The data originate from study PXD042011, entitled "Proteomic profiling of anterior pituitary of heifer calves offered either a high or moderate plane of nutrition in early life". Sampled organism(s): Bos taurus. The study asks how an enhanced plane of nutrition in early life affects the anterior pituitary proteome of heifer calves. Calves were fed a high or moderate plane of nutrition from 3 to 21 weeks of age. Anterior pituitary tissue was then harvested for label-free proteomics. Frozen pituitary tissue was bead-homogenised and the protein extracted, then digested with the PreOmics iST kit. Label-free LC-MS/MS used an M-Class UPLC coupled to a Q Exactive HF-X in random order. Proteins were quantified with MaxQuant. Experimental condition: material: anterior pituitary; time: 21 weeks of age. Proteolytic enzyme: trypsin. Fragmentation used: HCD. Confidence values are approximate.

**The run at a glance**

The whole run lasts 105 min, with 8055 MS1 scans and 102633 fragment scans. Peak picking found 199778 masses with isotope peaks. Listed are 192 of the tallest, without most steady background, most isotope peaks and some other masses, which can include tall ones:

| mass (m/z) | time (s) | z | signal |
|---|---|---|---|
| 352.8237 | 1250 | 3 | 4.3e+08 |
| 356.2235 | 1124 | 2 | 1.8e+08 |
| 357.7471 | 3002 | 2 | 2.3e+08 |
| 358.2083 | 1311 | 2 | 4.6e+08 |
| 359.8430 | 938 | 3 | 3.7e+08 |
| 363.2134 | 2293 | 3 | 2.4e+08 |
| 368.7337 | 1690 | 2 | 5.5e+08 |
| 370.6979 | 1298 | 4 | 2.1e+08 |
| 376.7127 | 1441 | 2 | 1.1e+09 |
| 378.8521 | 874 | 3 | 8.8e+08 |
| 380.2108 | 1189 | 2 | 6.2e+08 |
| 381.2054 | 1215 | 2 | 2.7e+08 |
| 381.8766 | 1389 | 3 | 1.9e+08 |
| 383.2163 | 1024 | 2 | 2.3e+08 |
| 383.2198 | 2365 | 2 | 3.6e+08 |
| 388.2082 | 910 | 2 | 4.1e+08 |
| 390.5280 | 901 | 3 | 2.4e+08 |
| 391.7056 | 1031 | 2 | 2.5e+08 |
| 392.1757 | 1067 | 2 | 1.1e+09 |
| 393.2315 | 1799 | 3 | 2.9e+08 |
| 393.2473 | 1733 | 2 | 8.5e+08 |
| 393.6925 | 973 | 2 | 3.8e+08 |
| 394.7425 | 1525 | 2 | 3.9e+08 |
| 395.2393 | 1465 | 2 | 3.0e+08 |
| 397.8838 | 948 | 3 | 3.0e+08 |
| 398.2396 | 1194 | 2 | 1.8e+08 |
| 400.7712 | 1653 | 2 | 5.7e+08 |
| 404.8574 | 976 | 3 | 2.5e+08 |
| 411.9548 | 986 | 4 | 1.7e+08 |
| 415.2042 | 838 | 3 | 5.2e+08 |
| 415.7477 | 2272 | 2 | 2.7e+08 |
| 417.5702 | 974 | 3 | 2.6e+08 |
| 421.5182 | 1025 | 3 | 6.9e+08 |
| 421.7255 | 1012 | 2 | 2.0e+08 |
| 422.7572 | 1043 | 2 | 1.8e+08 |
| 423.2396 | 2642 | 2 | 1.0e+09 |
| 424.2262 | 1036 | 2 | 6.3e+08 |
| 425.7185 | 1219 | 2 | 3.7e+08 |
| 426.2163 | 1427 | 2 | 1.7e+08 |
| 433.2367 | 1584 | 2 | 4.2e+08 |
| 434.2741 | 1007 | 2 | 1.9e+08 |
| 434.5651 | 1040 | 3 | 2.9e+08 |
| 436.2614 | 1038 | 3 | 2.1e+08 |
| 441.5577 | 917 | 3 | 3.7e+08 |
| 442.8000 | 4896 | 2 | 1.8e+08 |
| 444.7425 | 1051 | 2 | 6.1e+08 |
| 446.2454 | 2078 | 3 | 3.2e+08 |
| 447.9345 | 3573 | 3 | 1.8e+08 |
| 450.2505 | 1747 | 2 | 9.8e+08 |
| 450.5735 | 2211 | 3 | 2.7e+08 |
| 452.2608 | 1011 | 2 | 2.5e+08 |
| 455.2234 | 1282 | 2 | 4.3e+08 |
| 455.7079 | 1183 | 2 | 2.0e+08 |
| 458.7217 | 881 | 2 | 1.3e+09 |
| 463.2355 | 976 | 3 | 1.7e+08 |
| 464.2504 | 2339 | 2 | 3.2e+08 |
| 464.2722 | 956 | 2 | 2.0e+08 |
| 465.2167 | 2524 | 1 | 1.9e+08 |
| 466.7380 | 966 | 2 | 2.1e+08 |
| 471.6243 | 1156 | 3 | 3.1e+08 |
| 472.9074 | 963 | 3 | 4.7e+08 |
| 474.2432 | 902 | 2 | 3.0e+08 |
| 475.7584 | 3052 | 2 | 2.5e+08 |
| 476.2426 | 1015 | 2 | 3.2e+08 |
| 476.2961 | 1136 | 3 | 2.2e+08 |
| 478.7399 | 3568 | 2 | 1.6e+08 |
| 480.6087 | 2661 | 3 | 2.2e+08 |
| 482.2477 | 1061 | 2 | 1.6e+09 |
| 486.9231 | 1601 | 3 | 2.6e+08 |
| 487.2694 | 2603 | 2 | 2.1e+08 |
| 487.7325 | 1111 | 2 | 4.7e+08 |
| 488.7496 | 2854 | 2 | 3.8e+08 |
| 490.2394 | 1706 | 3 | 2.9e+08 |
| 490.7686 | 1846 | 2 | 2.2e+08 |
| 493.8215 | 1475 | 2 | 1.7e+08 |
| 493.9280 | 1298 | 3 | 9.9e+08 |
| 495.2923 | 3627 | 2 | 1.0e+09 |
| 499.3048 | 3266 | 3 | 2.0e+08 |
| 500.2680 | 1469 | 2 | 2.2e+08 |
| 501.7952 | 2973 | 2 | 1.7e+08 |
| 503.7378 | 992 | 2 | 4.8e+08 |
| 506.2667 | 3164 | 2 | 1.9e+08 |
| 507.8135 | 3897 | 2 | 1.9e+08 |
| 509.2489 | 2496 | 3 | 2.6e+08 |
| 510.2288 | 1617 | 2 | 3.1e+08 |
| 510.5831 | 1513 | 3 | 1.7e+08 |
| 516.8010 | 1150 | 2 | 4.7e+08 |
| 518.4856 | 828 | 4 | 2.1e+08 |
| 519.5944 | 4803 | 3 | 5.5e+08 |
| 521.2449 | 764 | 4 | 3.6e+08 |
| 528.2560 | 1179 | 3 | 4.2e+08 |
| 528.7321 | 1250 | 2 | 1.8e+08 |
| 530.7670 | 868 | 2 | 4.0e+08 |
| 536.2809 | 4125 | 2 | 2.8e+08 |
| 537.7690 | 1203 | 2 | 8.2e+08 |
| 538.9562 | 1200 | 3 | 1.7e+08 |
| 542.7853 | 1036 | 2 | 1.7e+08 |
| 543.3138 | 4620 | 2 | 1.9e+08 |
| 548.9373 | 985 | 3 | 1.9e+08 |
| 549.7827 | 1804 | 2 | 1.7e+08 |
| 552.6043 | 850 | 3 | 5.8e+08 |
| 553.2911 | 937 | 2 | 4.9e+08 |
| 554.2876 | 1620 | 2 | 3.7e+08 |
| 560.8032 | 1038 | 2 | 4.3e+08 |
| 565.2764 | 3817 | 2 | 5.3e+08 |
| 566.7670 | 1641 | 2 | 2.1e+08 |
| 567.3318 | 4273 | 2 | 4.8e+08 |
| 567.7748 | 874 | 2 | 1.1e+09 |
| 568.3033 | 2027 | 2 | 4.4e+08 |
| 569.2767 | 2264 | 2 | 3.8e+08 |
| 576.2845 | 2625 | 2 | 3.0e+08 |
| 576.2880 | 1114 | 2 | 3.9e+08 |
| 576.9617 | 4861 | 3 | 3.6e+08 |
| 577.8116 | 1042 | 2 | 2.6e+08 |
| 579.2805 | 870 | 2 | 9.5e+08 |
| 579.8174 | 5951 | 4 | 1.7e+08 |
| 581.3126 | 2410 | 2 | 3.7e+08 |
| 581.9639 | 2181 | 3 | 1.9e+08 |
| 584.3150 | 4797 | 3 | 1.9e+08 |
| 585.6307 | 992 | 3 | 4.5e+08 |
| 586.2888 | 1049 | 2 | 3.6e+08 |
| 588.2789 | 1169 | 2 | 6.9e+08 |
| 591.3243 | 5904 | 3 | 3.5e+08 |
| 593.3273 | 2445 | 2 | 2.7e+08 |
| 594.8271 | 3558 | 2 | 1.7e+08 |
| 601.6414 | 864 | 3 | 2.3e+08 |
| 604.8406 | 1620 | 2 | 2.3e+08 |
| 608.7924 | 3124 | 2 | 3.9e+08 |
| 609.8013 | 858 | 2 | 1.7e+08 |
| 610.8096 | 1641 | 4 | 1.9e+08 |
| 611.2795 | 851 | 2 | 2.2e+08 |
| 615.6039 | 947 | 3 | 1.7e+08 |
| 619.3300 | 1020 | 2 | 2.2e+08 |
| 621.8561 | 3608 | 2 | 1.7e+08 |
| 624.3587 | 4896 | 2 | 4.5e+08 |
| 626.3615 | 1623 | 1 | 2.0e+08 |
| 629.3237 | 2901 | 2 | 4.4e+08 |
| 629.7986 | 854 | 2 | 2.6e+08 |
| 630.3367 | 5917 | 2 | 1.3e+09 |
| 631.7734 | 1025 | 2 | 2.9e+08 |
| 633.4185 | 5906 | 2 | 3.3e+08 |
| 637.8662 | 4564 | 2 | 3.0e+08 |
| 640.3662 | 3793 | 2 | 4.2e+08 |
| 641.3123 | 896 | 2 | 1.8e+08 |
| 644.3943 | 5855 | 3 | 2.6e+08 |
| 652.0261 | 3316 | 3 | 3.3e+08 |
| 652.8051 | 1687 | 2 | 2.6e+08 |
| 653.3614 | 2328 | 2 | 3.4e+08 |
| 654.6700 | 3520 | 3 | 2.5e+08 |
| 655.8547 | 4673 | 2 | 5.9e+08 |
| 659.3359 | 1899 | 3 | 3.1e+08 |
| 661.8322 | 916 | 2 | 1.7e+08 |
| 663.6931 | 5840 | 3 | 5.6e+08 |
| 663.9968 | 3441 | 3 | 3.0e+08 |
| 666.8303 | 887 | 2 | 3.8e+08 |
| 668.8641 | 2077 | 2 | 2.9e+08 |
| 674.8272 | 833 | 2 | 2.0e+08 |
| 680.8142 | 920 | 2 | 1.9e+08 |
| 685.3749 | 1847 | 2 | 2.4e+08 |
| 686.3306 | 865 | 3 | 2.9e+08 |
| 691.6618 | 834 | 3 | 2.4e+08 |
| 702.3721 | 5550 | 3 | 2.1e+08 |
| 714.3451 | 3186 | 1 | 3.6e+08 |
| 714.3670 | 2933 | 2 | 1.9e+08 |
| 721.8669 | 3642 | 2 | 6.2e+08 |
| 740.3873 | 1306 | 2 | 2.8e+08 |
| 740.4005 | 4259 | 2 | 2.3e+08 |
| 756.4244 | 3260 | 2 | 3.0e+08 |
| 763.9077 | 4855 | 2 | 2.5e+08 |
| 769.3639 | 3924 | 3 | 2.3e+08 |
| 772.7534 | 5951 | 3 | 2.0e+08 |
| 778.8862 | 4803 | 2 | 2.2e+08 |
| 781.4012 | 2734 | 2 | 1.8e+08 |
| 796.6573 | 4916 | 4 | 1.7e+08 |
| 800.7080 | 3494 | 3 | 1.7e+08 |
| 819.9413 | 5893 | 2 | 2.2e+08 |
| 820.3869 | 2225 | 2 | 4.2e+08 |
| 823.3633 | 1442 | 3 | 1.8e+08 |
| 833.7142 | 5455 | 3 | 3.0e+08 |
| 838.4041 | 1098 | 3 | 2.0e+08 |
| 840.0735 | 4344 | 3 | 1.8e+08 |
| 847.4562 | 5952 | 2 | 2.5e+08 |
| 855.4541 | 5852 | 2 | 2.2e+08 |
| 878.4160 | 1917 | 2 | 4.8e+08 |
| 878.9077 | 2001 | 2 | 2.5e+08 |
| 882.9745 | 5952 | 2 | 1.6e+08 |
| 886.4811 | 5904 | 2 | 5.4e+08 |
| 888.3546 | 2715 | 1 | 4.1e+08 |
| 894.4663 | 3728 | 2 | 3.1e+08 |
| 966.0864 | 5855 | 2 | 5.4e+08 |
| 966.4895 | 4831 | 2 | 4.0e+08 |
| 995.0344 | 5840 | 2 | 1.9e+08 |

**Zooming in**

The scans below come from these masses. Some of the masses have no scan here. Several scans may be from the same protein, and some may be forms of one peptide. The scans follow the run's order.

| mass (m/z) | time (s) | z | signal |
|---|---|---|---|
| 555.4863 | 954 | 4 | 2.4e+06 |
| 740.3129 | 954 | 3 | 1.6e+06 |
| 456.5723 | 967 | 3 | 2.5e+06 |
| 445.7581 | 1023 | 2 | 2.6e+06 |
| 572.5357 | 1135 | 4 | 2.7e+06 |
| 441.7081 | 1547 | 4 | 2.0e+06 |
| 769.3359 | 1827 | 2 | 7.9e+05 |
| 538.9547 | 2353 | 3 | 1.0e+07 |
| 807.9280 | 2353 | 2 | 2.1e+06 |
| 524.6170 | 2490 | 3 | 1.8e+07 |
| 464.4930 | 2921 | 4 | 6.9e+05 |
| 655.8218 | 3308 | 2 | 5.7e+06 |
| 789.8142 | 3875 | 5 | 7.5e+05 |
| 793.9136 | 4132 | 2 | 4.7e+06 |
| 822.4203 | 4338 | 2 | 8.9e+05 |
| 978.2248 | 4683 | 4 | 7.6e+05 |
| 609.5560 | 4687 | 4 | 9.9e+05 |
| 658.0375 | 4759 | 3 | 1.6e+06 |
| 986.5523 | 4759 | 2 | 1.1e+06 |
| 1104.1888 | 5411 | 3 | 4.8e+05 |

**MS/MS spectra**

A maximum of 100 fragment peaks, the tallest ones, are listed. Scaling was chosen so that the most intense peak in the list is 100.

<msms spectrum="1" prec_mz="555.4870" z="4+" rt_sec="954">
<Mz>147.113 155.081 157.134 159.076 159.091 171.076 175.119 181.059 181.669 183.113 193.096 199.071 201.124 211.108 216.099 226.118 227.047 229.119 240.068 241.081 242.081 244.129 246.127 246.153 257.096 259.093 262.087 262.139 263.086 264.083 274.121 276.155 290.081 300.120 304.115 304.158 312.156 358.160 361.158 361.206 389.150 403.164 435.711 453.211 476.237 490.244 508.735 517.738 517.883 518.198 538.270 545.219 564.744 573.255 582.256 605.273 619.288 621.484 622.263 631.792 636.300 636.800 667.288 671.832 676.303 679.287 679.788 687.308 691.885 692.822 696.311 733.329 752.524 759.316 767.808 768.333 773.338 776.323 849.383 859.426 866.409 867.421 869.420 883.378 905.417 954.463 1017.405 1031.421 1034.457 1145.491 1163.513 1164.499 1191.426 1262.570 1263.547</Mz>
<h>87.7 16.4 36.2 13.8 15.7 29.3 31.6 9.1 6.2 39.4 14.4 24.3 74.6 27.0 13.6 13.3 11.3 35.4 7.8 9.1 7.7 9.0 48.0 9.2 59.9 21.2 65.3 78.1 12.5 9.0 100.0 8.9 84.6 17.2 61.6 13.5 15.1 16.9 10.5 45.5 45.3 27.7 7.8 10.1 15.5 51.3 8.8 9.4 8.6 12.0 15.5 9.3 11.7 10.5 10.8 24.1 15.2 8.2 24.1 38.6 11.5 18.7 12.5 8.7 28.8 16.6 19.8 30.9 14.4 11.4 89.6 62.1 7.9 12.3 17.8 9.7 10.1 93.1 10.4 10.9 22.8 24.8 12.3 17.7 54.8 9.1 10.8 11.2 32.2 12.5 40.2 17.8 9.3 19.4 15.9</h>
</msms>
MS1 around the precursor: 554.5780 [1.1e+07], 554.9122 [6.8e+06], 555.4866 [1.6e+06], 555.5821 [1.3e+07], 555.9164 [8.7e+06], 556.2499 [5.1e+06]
Top hit: SRRPDEEEEDNEGGEWER (confidence 0.90)
From: Eukaryotic translation initiation factor 3 subunit C (EIF3C, Q3SYW6)
Peaks accounted for: imm(W) = 159.091, y1 = 175.119, y2 = 304.158, y6-H2O++ = 358.160, b7++ = 435.711, y3 = 490.244, b9++ = 564.744, y4 = 619.288, b10++ = 622.263, y5 = 676.303, b11++ = 679.287, b11++ iso1 = 679.788, y6 = 733.329

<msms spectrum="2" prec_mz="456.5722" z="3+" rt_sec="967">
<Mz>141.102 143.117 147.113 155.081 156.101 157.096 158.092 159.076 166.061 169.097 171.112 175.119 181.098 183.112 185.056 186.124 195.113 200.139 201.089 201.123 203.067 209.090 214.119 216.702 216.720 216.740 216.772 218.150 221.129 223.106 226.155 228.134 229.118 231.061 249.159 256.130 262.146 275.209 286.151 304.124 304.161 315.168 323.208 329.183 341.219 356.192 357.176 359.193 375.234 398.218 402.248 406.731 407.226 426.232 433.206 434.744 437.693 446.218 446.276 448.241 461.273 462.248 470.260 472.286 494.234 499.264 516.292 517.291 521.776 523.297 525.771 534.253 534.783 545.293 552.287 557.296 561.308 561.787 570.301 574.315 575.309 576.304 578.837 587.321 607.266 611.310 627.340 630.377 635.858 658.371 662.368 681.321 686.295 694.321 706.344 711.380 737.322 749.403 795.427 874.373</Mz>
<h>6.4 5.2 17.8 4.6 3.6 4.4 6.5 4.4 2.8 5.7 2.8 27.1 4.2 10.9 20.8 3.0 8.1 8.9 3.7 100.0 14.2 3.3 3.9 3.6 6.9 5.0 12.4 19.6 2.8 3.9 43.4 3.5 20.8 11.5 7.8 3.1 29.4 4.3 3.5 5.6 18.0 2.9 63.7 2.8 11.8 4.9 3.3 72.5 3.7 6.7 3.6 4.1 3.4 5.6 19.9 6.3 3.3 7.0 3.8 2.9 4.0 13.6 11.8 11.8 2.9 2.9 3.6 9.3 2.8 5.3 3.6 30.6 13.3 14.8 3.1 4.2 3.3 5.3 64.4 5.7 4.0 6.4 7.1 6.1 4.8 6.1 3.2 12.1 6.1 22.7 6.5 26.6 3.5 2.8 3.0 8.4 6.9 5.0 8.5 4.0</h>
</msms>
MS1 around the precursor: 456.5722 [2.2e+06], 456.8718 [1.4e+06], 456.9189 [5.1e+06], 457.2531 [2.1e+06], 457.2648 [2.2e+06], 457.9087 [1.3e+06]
Top hit: DLAEAHREALSR (confidence 0.99)
From: 26S proteasome non-ATPase regulatory subunit 9 (PSMD9, Q3SZ19)
Peaks accounted for: y1-NH3 = 158.092, y1 = 175.119, a2 = 201.123, b2 = 229.118, y2 = 262.146, y3 = 375.234, y7-NH3++ = 426.232, y7++ = 434.744, y4 = 446.276, y8++ = 470.260, y9-H2O++ = 525.771, y9++ = 534.783, y5-H2O = 557.296, y10-NH3++ = 561.787, y10++ = 570.301, y5 = 575.309

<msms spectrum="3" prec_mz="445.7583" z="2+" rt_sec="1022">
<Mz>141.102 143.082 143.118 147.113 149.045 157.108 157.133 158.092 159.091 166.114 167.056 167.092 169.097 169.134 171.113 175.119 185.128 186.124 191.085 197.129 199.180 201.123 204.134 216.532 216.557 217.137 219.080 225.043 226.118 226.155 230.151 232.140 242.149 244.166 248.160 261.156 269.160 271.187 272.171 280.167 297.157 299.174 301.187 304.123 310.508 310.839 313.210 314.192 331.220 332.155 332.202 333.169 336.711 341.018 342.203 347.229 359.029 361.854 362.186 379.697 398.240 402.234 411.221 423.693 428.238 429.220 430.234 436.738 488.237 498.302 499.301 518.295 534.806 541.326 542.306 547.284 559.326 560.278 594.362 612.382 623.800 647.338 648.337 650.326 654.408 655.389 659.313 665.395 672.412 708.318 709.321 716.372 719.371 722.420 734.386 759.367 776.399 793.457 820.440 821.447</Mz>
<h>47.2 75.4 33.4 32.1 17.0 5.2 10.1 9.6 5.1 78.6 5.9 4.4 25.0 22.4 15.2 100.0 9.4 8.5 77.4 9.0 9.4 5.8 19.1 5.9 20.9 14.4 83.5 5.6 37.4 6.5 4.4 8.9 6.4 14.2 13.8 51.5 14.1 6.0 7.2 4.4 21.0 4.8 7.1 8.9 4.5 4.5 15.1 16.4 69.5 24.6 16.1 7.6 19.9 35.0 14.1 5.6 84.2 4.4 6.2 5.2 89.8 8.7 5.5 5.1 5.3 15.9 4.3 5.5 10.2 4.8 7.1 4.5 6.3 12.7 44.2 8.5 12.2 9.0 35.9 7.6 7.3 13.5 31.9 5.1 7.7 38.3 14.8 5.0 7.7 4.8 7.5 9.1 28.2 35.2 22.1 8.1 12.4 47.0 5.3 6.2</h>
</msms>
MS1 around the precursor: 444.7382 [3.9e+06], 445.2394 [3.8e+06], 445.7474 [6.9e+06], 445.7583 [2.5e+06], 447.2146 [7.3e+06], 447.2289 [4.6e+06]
Top hit: PAGAPVPGPK (confidence 0.99)
From: Zona occludens protein 1 (TJP1, A0AAA9S4Y0)
Peaks accounted for: a2 = 141.102, y1 = 147.113, b2 = 169.097, b3 = 226.118, y2-H2O = 226.155, y2 = 244.166, a4 = 269.160, b4 = 297.157, y3 = 301.187, y4 = 398.240, y6 = 594.362, y7 = 665.395, y8 = 722.420, y9 = 793.457

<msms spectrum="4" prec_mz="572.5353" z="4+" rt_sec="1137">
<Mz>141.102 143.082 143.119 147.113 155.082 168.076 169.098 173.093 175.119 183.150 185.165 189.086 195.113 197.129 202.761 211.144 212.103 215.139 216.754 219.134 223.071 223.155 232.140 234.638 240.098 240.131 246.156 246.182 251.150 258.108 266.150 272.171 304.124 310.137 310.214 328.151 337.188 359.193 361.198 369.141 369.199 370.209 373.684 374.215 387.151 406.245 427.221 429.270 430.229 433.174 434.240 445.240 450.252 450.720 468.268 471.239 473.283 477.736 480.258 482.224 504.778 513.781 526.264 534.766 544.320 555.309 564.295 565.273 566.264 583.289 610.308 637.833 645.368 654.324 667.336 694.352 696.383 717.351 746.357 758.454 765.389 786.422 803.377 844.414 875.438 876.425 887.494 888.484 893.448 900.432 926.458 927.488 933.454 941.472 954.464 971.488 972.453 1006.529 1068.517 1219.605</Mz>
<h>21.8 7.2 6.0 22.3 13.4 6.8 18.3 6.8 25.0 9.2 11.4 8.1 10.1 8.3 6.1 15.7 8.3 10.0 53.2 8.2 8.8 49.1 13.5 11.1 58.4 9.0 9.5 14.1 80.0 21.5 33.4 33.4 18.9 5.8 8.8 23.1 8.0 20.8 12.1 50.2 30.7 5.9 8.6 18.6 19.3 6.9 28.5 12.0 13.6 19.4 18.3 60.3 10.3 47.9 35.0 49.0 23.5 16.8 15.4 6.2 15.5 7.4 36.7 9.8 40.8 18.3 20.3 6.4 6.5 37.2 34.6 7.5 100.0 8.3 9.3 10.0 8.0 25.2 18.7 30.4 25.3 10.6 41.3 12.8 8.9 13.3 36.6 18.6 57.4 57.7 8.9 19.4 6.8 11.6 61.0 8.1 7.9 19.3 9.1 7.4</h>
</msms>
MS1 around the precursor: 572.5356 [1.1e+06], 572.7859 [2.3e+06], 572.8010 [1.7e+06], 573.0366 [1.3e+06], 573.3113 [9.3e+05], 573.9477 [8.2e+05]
Top hit: TSTLRHEEPPAPAPGYDVHGR (confidence 0.99)
From: Zona occludens protein 1 (TJP1, A0AAA9S4Y0)
Peaks accounted for: y1 = 175.119, b2 = 189.086, y2 = 232.140, y4++ = 234.638, int PPA = 266.150, int PAPA = 337.188, y3 = 369.199, y6++ = 373.684, int PGYD = 433.174, int PPAPA = 434.240, y8++ = 450.720, y4 = 468.268, b8++ = 477.736, b9++ = 526.264, y10++ = 534.766, y5-NH3 = 566.264, y5 = 583.289, b11++ = 610.308, y13++ = 667.336, b13++ = 694.352, b6 = 696.383, y6 = 746.357, y7 = 803.377, b16-NH3++ = 844.414, y8 = 900.432, b8 = 954.464, y10 = 1068.517, b11 = 1219.605

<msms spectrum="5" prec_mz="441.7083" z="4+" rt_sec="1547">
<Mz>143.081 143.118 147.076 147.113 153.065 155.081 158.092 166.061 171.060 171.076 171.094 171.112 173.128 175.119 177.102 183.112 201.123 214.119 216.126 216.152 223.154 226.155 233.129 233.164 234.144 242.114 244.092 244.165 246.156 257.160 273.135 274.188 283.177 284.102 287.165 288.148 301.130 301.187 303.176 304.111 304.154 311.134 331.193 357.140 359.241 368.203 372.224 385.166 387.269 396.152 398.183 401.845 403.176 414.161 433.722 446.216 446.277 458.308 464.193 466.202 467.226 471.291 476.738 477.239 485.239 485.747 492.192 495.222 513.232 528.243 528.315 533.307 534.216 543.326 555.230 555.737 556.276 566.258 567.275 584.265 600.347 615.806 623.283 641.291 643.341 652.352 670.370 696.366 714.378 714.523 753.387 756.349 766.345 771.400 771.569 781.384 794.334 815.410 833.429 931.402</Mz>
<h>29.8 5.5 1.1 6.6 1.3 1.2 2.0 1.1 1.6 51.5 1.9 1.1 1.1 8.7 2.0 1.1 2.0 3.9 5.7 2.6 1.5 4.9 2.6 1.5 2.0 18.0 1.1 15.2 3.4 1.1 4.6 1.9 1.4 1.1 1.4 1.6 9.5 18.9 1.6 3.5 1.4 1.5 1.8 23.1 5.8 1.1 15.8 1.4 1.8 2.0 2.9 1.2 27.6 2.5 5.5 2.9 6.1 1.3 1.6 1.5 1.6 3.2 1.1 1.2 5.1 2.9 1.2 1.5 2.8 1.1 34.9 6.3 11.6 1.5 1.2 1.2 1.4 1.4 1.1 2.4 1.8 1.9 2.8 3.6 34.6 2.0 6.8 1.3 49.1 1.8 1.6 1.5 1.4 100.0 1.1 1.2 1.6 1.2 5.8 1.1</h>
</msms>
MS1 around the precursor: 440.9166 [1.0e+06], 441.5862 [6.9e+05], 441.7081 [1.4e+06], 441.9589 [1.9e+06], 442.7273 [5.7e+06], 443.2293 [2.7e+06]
Top hit: RMDMPYHYHSSLAR (confidence 0.99)
From: Alpha-N-acetylgalactosaminidase (NAGA, Q58DH9)
Peaks accounted for: y1-NH3 = 158.092, y1 = 175.119, y2 = 246.156, b2 = 288.148, b7+++ = 311.134, y3 = 359.241, b3-H2O = 385.166, b3 = 403.176, y4 = 446.277, b7++ = 466.202, y8-H2O++ = 476.738, y8-NH3++ = 477.239, y8++ = 485.747, y5 = 533.307, b4 = 534.216, y9++ = 567.275, y10++ = 615.806, y6-H2O = 652.352, y6 = 670.370, b6 = 794.334, y7-H2O = 815.410, y7 = 833.429, b7 = 931.402

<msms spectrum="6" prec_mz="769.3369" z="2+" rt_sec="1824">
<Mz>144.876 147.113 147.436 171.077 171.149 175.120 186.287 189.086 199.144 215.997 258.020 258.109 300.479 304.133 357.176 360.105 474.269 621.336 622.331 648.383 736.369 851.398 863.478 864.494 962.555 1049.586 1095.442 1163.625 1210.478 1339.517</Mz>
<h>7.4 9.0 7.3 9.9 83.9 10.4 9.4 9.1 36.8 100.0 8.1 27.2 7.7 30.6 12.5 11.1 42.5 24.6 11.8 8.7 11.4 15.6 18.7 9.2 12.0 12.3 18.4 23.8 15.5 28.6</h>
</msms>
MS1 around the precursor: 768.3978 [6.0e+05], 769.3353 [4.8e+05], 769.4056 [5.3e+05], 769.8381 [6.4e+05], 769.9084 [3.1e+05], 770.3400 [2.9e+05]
Top hit: VVEDDEDDFPTTR (confidence 0.99)
From: Ceramide transfer protein (CERT1, Q9GKI7)
Peaks accounted for: a2 = 171.149, y1 = 175.120, b2 = 199.144, int EDD = 360.105, y4 = 474.269, y5 = 621.336, y6 = 736.369, y7 = 851.398, y9 = 1095.442, y10 = 1210.478, y11 = 1339.517

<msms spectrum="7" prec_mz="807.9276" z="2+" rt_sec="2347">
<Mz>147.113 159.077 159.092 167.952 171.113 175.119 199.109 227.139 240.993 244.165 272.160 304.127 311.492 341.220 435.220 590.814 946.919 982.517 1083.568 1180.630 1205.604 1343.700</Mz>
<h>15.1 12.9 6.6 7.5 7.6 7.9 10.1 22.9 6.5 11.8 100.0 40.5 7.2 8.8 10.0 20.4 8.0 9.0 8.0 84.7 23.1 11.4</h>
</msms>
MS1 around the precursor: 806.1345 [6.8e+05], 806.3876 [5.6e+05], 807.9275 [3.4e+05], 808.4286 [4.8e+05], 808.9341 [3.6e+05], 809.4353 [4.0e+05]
Top hit: SAIYPTSAEHVGAALK (confidence 0.90)
From: Mitochondrial peptide methionine sulfoxide reductase (MSRA, P54149)
Peaks accounted for: y1 = 147.113, b2 = 159.077, int PT-CO = 171.113, int PT = 199.109, a3 = 244.165, b3 = 272.160, b4 = 435.220, y12++ = 590.814, y10 = 982.517, y11 = 1083.568, y12 = 1180.630, y13 = 1343.700

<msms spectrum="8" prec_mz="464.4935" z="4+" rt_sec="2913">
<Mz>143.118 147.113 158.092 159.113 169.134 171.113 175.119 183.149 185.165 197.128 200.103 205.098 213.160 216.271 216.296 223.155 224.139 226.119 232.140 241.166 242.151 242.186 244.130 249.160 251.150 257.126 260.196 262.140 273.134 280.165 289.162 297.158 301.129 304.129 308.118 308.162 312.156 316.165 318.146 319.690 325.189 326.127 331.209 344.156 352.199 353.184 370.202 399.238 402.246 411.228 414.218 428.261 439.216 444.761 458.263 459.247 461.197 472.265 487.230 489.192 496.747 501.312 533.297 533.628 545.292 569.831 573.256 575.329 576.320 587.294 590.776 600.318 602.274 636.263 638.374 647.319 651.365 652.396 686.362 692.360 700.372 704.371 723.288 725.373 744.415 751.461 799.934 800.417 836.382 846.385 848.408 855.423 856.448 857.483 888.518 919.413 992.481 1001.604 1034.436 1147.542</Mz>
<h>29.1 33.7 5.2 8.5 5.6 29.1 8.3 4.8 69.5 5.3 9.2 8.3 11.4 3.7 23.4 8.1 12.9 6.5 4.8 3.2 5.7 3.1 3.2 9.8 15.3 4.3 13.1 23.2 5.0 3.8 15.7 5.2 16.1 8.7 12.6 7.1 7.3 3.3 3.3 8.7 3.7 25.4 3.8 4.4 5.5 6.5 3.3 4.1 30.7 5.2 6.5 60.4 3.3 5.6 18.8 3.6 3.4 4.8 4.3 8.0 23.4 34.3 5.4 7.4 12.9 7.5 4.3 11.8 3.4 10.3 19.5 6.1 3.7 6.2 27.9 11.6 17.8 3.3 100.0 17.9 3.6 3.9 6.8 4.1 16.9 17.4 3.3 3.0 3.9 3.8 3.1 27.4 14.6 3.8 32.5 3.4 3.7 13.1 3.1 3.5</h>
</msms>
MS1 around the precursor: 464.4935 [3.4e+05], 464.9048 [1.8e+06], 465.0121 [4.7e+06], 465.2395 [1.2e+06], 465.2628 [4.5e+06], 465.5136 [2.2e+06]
Top hit: unidentified

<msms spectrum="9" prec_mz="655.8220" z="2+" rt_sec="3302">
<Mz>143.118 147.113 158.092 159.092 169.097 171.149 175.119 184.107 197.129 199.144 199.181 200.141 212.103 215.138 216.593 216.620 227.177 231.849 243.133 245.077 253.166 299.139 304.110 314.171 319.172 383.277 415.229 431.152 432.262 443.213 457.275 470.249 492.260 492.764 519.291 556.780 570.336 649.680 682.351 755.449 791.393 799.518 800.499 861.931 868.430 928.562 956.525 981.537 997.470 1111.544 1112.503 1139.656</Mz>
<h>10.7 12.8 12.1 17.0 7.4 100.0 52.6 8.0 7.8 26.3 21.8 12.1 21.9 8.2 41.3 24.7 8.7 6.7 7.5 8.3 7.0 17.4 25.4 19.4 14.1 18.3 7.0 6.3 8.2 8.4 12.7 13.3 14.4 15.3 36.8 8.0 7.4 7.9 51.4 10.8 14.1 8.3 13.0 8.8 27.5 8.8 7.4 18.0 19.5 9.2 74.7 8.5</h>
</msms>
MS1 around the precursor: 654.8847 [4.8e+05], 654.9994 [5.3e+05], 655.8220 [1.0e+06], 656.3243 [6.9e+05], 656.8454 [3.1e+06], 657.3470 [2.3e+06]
Top hit: VVDEWYSLSGR (confidence 0.99)
From: Toll-interacting protein (TOLLIP, Q2LGB5)
Peaks accounted for: y1-NH3 = 158.092, imm(W) = 159.092, a2 = 171.149, y1 = 175.119, b2 = 199.144, int DE = 245.077, b3 = 314.171, y3 = 319.172, y4-NH3 = 415.229, b4 = 443.213, y5 = 519.291, y6 = 682.351, y7 = 868.430, y8 = 997.470, y9 = 1112.503

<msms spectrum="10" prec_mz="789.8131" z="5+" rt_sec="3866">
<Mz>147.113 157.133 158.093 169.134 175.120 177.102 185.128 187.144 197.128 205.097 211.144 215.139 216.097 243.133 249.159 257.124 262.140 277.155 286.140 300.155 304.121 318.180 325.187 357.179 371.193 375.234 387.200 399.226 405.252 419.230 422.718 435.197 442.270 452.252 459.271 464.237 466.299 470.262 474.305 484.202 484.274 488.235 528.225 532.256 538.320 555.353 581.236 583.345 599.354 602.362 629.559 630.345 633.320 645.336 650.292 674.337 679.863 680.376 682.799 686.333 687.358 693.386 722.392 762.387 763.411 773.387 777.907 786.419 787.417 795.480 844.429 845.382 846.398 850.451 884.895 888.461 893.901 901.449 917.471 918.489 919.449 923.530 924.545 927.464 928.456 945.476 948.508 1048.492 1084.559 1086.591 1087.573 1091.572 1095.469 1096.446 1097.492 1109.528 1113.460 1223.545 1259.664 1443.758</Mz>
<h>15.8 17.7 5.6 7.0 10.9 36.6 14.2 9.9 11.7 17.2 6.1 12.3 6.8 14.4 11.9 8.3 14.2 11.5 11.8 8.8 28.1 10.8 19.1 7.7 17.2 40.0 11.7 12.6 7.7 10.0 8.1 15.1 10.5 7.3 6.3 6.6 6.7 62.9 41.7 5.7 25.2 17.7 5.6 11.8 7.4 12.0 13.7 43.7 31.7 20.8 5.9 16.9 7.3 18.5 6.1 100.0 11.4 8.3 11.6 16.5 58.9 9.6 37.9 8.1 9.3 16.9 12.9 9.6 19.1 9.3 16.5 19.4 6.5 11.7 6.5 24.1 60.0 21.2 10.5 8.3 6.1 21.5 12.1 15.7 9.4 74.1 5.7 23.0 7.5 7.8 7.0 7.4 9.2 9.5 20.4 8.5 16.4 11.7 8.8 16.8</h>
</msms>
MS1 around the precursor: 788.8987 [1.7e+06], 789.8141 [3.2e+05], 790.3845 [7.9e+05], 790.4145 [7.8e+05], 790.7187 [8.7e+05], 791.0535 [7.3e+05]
Top hit: RYDPLQATPPPPPLPVQYSQGAQPSPNTALGLHAHTK (confidence 0.90)
From: Zona occludens protein 1 (TJP1, A0AAA9S4Y0)
Peaks accounted for: y1 = 147.113, int QGA = 257.124, int PVQ = 325.187, b6++ = 387.200, b7++ = 422.718, b3 = 435.197, b8-H2O++ = 464.237, b4 = 532.256, int PPPPPL = 599.354, y12++ = 630.345, b5 = 645.336, y14++ = 722.392, y7 = 763.411, b6 = 773.387, y15-NH3++ = 777.907, y15++ = 786.419, b7 = 844.429, y17++ = 850.451, b8-H2O = 927.464, b8-NH3 = 928.456, b8 = 945.476, y12 = 1259.664, y14 = 1443.758
Probably co-isolated: AIVDALPPPC[Carbamidomethyl]ESAC[Carbamidomethyl]TIPTDVDK/3 at m/z 790.38, with b2 = 185.128, y2 = 262.140, b4 = 399.226, b5 = 470.262, b6 = 583.345, y6 = 674.337, y7 = 787.417, y8 = 888.461, y9 = 1048.492

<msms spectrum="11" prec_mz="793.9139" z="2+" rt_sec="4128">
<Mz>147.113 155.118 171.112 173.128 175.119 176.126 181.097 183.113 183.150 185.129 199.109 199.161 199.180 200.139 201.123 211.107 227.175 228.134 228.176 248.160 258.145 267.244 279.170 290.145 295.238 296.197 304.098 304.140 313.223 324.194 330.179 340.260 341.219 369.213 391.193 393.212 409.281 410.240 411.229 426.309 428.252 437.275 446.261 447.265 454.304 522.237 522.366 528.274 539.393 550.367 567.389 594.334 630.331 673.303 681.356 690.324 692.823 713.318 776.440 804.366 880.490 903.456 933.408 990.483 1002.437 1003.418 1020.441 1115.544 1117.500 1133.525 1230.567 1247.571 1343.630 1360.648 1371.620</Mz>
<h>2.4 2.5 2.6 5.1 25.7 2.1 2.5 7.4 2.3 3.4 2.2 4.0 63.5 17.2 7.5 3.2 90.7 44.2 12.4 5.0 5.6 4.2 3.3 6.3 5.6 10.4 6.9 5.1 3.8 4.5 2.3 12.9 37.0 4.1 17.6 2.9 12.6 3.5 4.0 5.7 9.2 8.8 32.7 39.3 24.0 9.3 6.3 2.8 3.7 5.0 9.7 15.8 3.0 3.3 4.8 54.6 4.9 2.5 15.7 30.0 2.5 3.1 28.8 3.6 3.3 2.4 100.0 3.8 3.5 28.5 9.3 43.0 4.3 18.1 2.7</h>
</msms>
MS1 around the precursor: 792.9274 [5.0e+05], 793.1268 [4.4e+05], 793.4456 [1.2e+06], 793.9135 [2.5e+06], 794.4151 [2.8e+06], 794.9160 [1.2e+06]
Top hit: LLLNLSENPAMTDR (confidence 0.99)
From: Armadillo repeat containing 10 (ARMC10, A0ABI0NM64)
Peaks accounted for: int LS-CO = 173.128, y1 = 175.119, int LS-H2O = 183.113, a2 = 199.180, int LN-CO = 200.139, int LS = 201.123, b2 = 227.175, int LN = 228.134, y2 = 290.145, b3 = 340.260, int LLN = 341.219, y3 = 391.193, a4 = 426.309, int LNLS = 428.252, b4-NH3 = 437.275, b4 = 454.304, y4 = 522.237, a5 = 539.393, b5 = 567.389, y6-NH3 = 673.303, y6 = 690.324, y7 = 804.366, y8 = 933.408, y9-H2O = 1002.437, y9-NH3 = 1003.418, y9 = 1020.441, y10 = 1133.525, y11 = 1247.571, y12-NH3 = 1343.630, y12 = 1360.648

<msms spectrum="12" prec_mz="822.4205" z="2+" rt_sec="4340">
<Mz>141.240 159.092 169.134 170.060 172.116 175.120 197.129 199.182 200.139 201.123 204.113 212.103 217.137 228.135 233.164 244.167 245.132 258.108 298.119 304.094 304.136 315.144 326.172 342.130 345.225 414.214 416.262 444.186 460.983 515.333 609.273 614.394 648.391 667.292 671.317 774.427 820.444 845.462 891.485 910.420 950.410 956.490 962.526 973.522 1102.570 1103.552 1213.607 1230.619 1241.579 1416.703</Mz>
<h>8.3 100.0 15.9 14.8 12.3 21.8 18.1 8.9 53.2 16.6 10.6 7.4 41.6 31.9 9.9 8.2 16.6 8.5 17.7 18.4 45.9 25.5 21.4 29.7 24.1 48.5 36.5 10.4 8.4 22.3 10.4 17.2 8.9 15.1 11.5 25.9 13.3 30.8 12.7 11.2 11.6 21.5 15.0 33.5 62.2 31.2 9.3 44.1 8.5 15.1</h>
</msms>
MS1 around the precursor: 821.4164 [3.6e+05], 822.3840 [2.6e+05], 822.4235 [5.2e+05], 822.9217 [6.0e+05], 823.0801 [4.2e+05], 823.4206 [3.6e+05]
Top hit: NLWQEQAC[Carbamidomethyl]VVAGLR (confidence 0.99)
From: Prostamide/prostaglandin F synthase (PRXL2B, Q58CY6)
Peaks accounted for: imm(W) = 159.092, y1 = 175.120, a2 = 200.139, b2 = 228.135, int QE = 258.108, int WQ = 315.144, y3 = 345.225, b3 = 414.214, y4 = 416.262, int WQE = 444.186, y5 = 515.333, y6 = 614.394, b5 = 671.317, y7 = 774.427, y8 = 845.462, y9-NH3 = 956.490, y9 = 973.522, y10 = 1102.570, y11-NH3 = 1213.607, y11 = 1230.619, y12 = 1416.703

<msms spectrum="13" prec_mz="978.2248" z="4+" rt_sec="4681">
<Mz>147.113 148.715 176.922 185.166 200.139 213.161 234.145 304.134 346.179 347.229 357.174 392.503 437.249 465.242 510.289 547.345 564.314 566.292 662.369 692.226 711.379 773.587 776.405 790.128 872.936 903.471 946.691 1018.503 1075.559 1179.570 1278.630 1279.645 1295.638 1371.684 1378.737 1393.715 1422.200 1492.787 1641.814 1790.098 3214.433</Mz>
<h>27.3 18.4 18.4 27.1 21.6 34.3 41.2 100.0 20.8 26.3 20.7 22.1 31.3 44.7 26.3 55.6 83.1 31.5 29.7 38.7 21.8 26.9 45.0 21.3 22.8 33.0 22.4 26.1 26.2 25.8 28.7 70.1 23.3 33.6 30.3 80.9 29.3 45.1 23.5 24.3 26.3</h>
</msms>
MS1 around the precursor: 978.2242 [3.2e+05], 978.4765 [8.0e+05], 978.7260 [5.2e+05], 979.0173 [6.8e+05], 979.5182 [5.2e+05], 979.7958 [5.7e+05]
Top hit: VLSEHGFGLITTDIREGQTFYYAEDYHQQYLSK at M+1 (confidence 0.90)
From: Mitochondrial peptide methionine sulfoxide reductase (MSRA, P54149)
Peaks accounted for: y1 = 147.113, a2 = 185.166, b2 = 213.161, y2 = 234.145, y3 = 347.229, y4 = 510.289, b5 = 566.292, y7 = 903.471, b25++ = 1422.200

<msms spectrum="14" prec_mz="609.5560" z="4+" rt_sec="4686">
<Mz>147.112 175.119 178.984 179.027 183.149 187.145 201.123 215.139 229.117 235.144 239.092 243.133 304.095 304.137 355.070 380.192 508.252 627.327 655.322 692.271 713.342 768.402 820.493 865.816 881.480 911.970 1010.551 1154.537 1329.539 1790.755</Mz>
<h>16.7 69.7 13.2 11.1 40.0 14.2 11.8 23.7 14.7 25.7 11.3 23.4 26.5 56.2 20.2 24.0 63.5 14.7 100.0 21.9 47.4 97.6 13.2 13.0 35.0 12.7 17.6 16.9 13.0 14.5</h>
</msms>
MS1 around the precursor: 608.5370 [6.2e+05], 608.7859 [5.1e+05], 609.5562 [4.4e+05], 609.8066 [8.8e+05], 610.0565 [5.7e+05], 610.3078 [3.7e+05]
Top hit: [Acetyl]-SLHQFLLEPITC[Carbamidomethyl]HAWNRDR (confidence 0.90)
From: Actin-related protein 2/3 complex subunit 1A (ARPC1A, Q1JP79)
Peaks accounted for: y1 = 175.119, a2 = 215.139, b2 = 243.133, b3 = 380.192, b4 = 508.252, a5 = 627.327, b5 = 655.322, y11++ = 713.342, b6 = 768.402, b7 = 881.480

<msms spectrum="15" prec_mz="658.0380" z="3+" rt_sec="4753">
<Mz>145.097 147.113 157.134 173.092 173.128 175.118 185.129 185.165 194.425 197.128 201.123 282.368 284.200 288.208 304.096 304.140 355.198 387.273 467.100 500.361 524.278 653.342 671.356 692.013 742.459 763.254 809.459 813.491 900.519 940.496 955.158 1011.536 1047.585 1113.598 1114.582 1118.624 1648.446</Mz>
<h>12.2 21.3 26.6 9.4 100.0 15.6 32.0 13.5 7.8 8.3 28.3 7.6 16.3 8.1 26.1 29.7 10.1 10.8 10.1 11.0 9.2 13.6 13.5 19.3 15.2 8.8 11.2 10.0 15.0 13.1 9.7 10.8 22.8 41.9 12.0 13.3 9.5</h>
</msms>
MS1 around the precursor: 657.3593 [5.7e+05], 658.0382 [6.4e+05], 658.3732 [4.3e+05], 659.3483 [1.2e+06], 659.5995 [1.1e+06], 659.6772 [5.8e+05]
Top hit: ALVTLGNNAAFSANQIVIR (confidence 0.99)
From: Armadillo repeat containing 10 (ARMC10, A0ABI0NM64)
Peaks accounted for: a2 = 157.134, y1 = 175.118, b2 = 185.129, b3 = 284.200, y2 = 288.208, y3 = 387.273, y4 = 500.361, y6 = 742.459, y7 = 813.491, y8 = 900.519, y9 = 1047.585, y10 = 1118.624

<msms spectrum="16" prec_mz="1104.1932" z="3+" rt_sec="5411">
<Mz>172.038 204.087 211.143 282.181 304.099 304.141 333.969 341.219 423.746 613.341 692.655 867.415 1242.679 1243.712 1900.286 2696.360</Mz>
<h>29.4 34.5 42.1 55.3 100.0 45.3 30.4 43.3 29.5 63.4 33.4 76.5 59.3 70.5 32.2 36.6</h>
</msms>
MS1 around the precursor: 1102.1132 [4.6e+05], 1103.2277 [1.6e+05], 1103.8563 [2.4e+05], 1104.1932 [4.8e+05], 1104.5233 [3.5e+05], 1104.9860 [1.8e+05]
Top hit: IPALNENDPETWIVC[Carbamidomethyl]NFSVDHSSAPLNNR at M+1 (confidence 0.60)
From: Ceramide transfer protein (CERT1, Q9GKI7), if the peptide is right
Peaks accounted for: b2 = 211.143, b3 = 282.181, y5 = 613.341, b8 = 867.415

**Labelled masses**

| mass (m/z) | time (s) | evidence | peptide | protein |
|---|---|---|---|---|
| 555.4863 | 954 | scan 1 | SRRPDEEEEDNEGGEWER | EIF3C |
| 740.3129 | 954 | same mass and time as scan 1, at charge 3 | SRRPDEEEEDNEGGEWER | EIF3C |
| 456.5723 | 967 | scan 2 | DLAEAHREALSR | PSMD9 |
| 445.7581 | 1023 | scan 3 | PAGAPVPGPK | TJP1 |
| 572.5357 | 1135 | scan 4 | TSTLRHEEPPAPAPGYDVHGR | TJP1 |
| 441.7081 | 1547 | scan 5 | RMDMPYHYHSSLAR | NAGA |
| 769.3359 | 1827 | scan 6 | VVEDDEDDFPTTR | CERT1 |
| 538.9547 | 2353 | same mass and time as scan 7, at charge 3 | SAIYPTSAEHVGAALK | MSRA |
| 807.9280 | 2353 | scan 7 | SAIYPTSAEHVGAALK | MSRA |
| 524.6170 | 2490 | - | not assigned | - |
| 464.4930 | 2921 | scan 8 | not assigned | - |
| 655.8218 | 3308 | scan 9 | VVDEWYSLSGR | TOLLIP |
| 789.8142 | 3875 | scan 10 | RYDPLQATPPPPPLPVQYSQGAQPSPNTALGLHAHTK | TJP1 |
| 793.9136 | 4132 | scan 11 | LLLNLSENPAMTDR | ARMC10 |
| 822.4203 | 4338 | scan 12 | NLWQEQAC[Carbamidomethyl]VVAGLR | PRXL2B |
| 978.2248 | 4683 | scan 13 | VLSEHGFGLITTDIREGQTFYYAEDYHQQYLSK at M+1 | MSRA |
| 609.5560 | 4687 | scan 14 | [Acetyl]-SLHQFLLEPITC[Carbamidomethyl]HAWNRDR | ARPC1A |
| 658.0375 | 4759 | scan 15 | ALVTLGNNAAFSANQIVIR | ARMC10 |
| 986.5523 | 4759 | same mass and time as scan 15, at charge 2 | ALVTLGNNAAFSANQIVIR | ARMC10 |
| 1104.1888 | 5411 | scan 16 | IPALNENDPETWIVC[Carbamidomethyl]NFSVDHSSAPLNNR at M+1 (uncertain) | CERT1, if the peptide is right |

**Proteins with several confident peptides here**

- Scans 3, 4 and 10: 3 peptides of Zona occludens protein 1 (TJP1, A0AAA9S4Y0). These scans cover residues 1234-1254, 1387-1396 and 1505-1541 of its 1855 residues.
- Scans 7 and 13: 2 peptides of Mitochondrial peptide methionine sulfoxide reductase (MSRA, P54149). These scans cover residues 157-172 and 180-212 of its 233 residues.
- Scans 11 and 15: 2 peptides of Armadillo repeat containing 10 (ARMC10, A0ABI0NM64). These scans cover residues 82-100 and 206-219 of its 307 residues.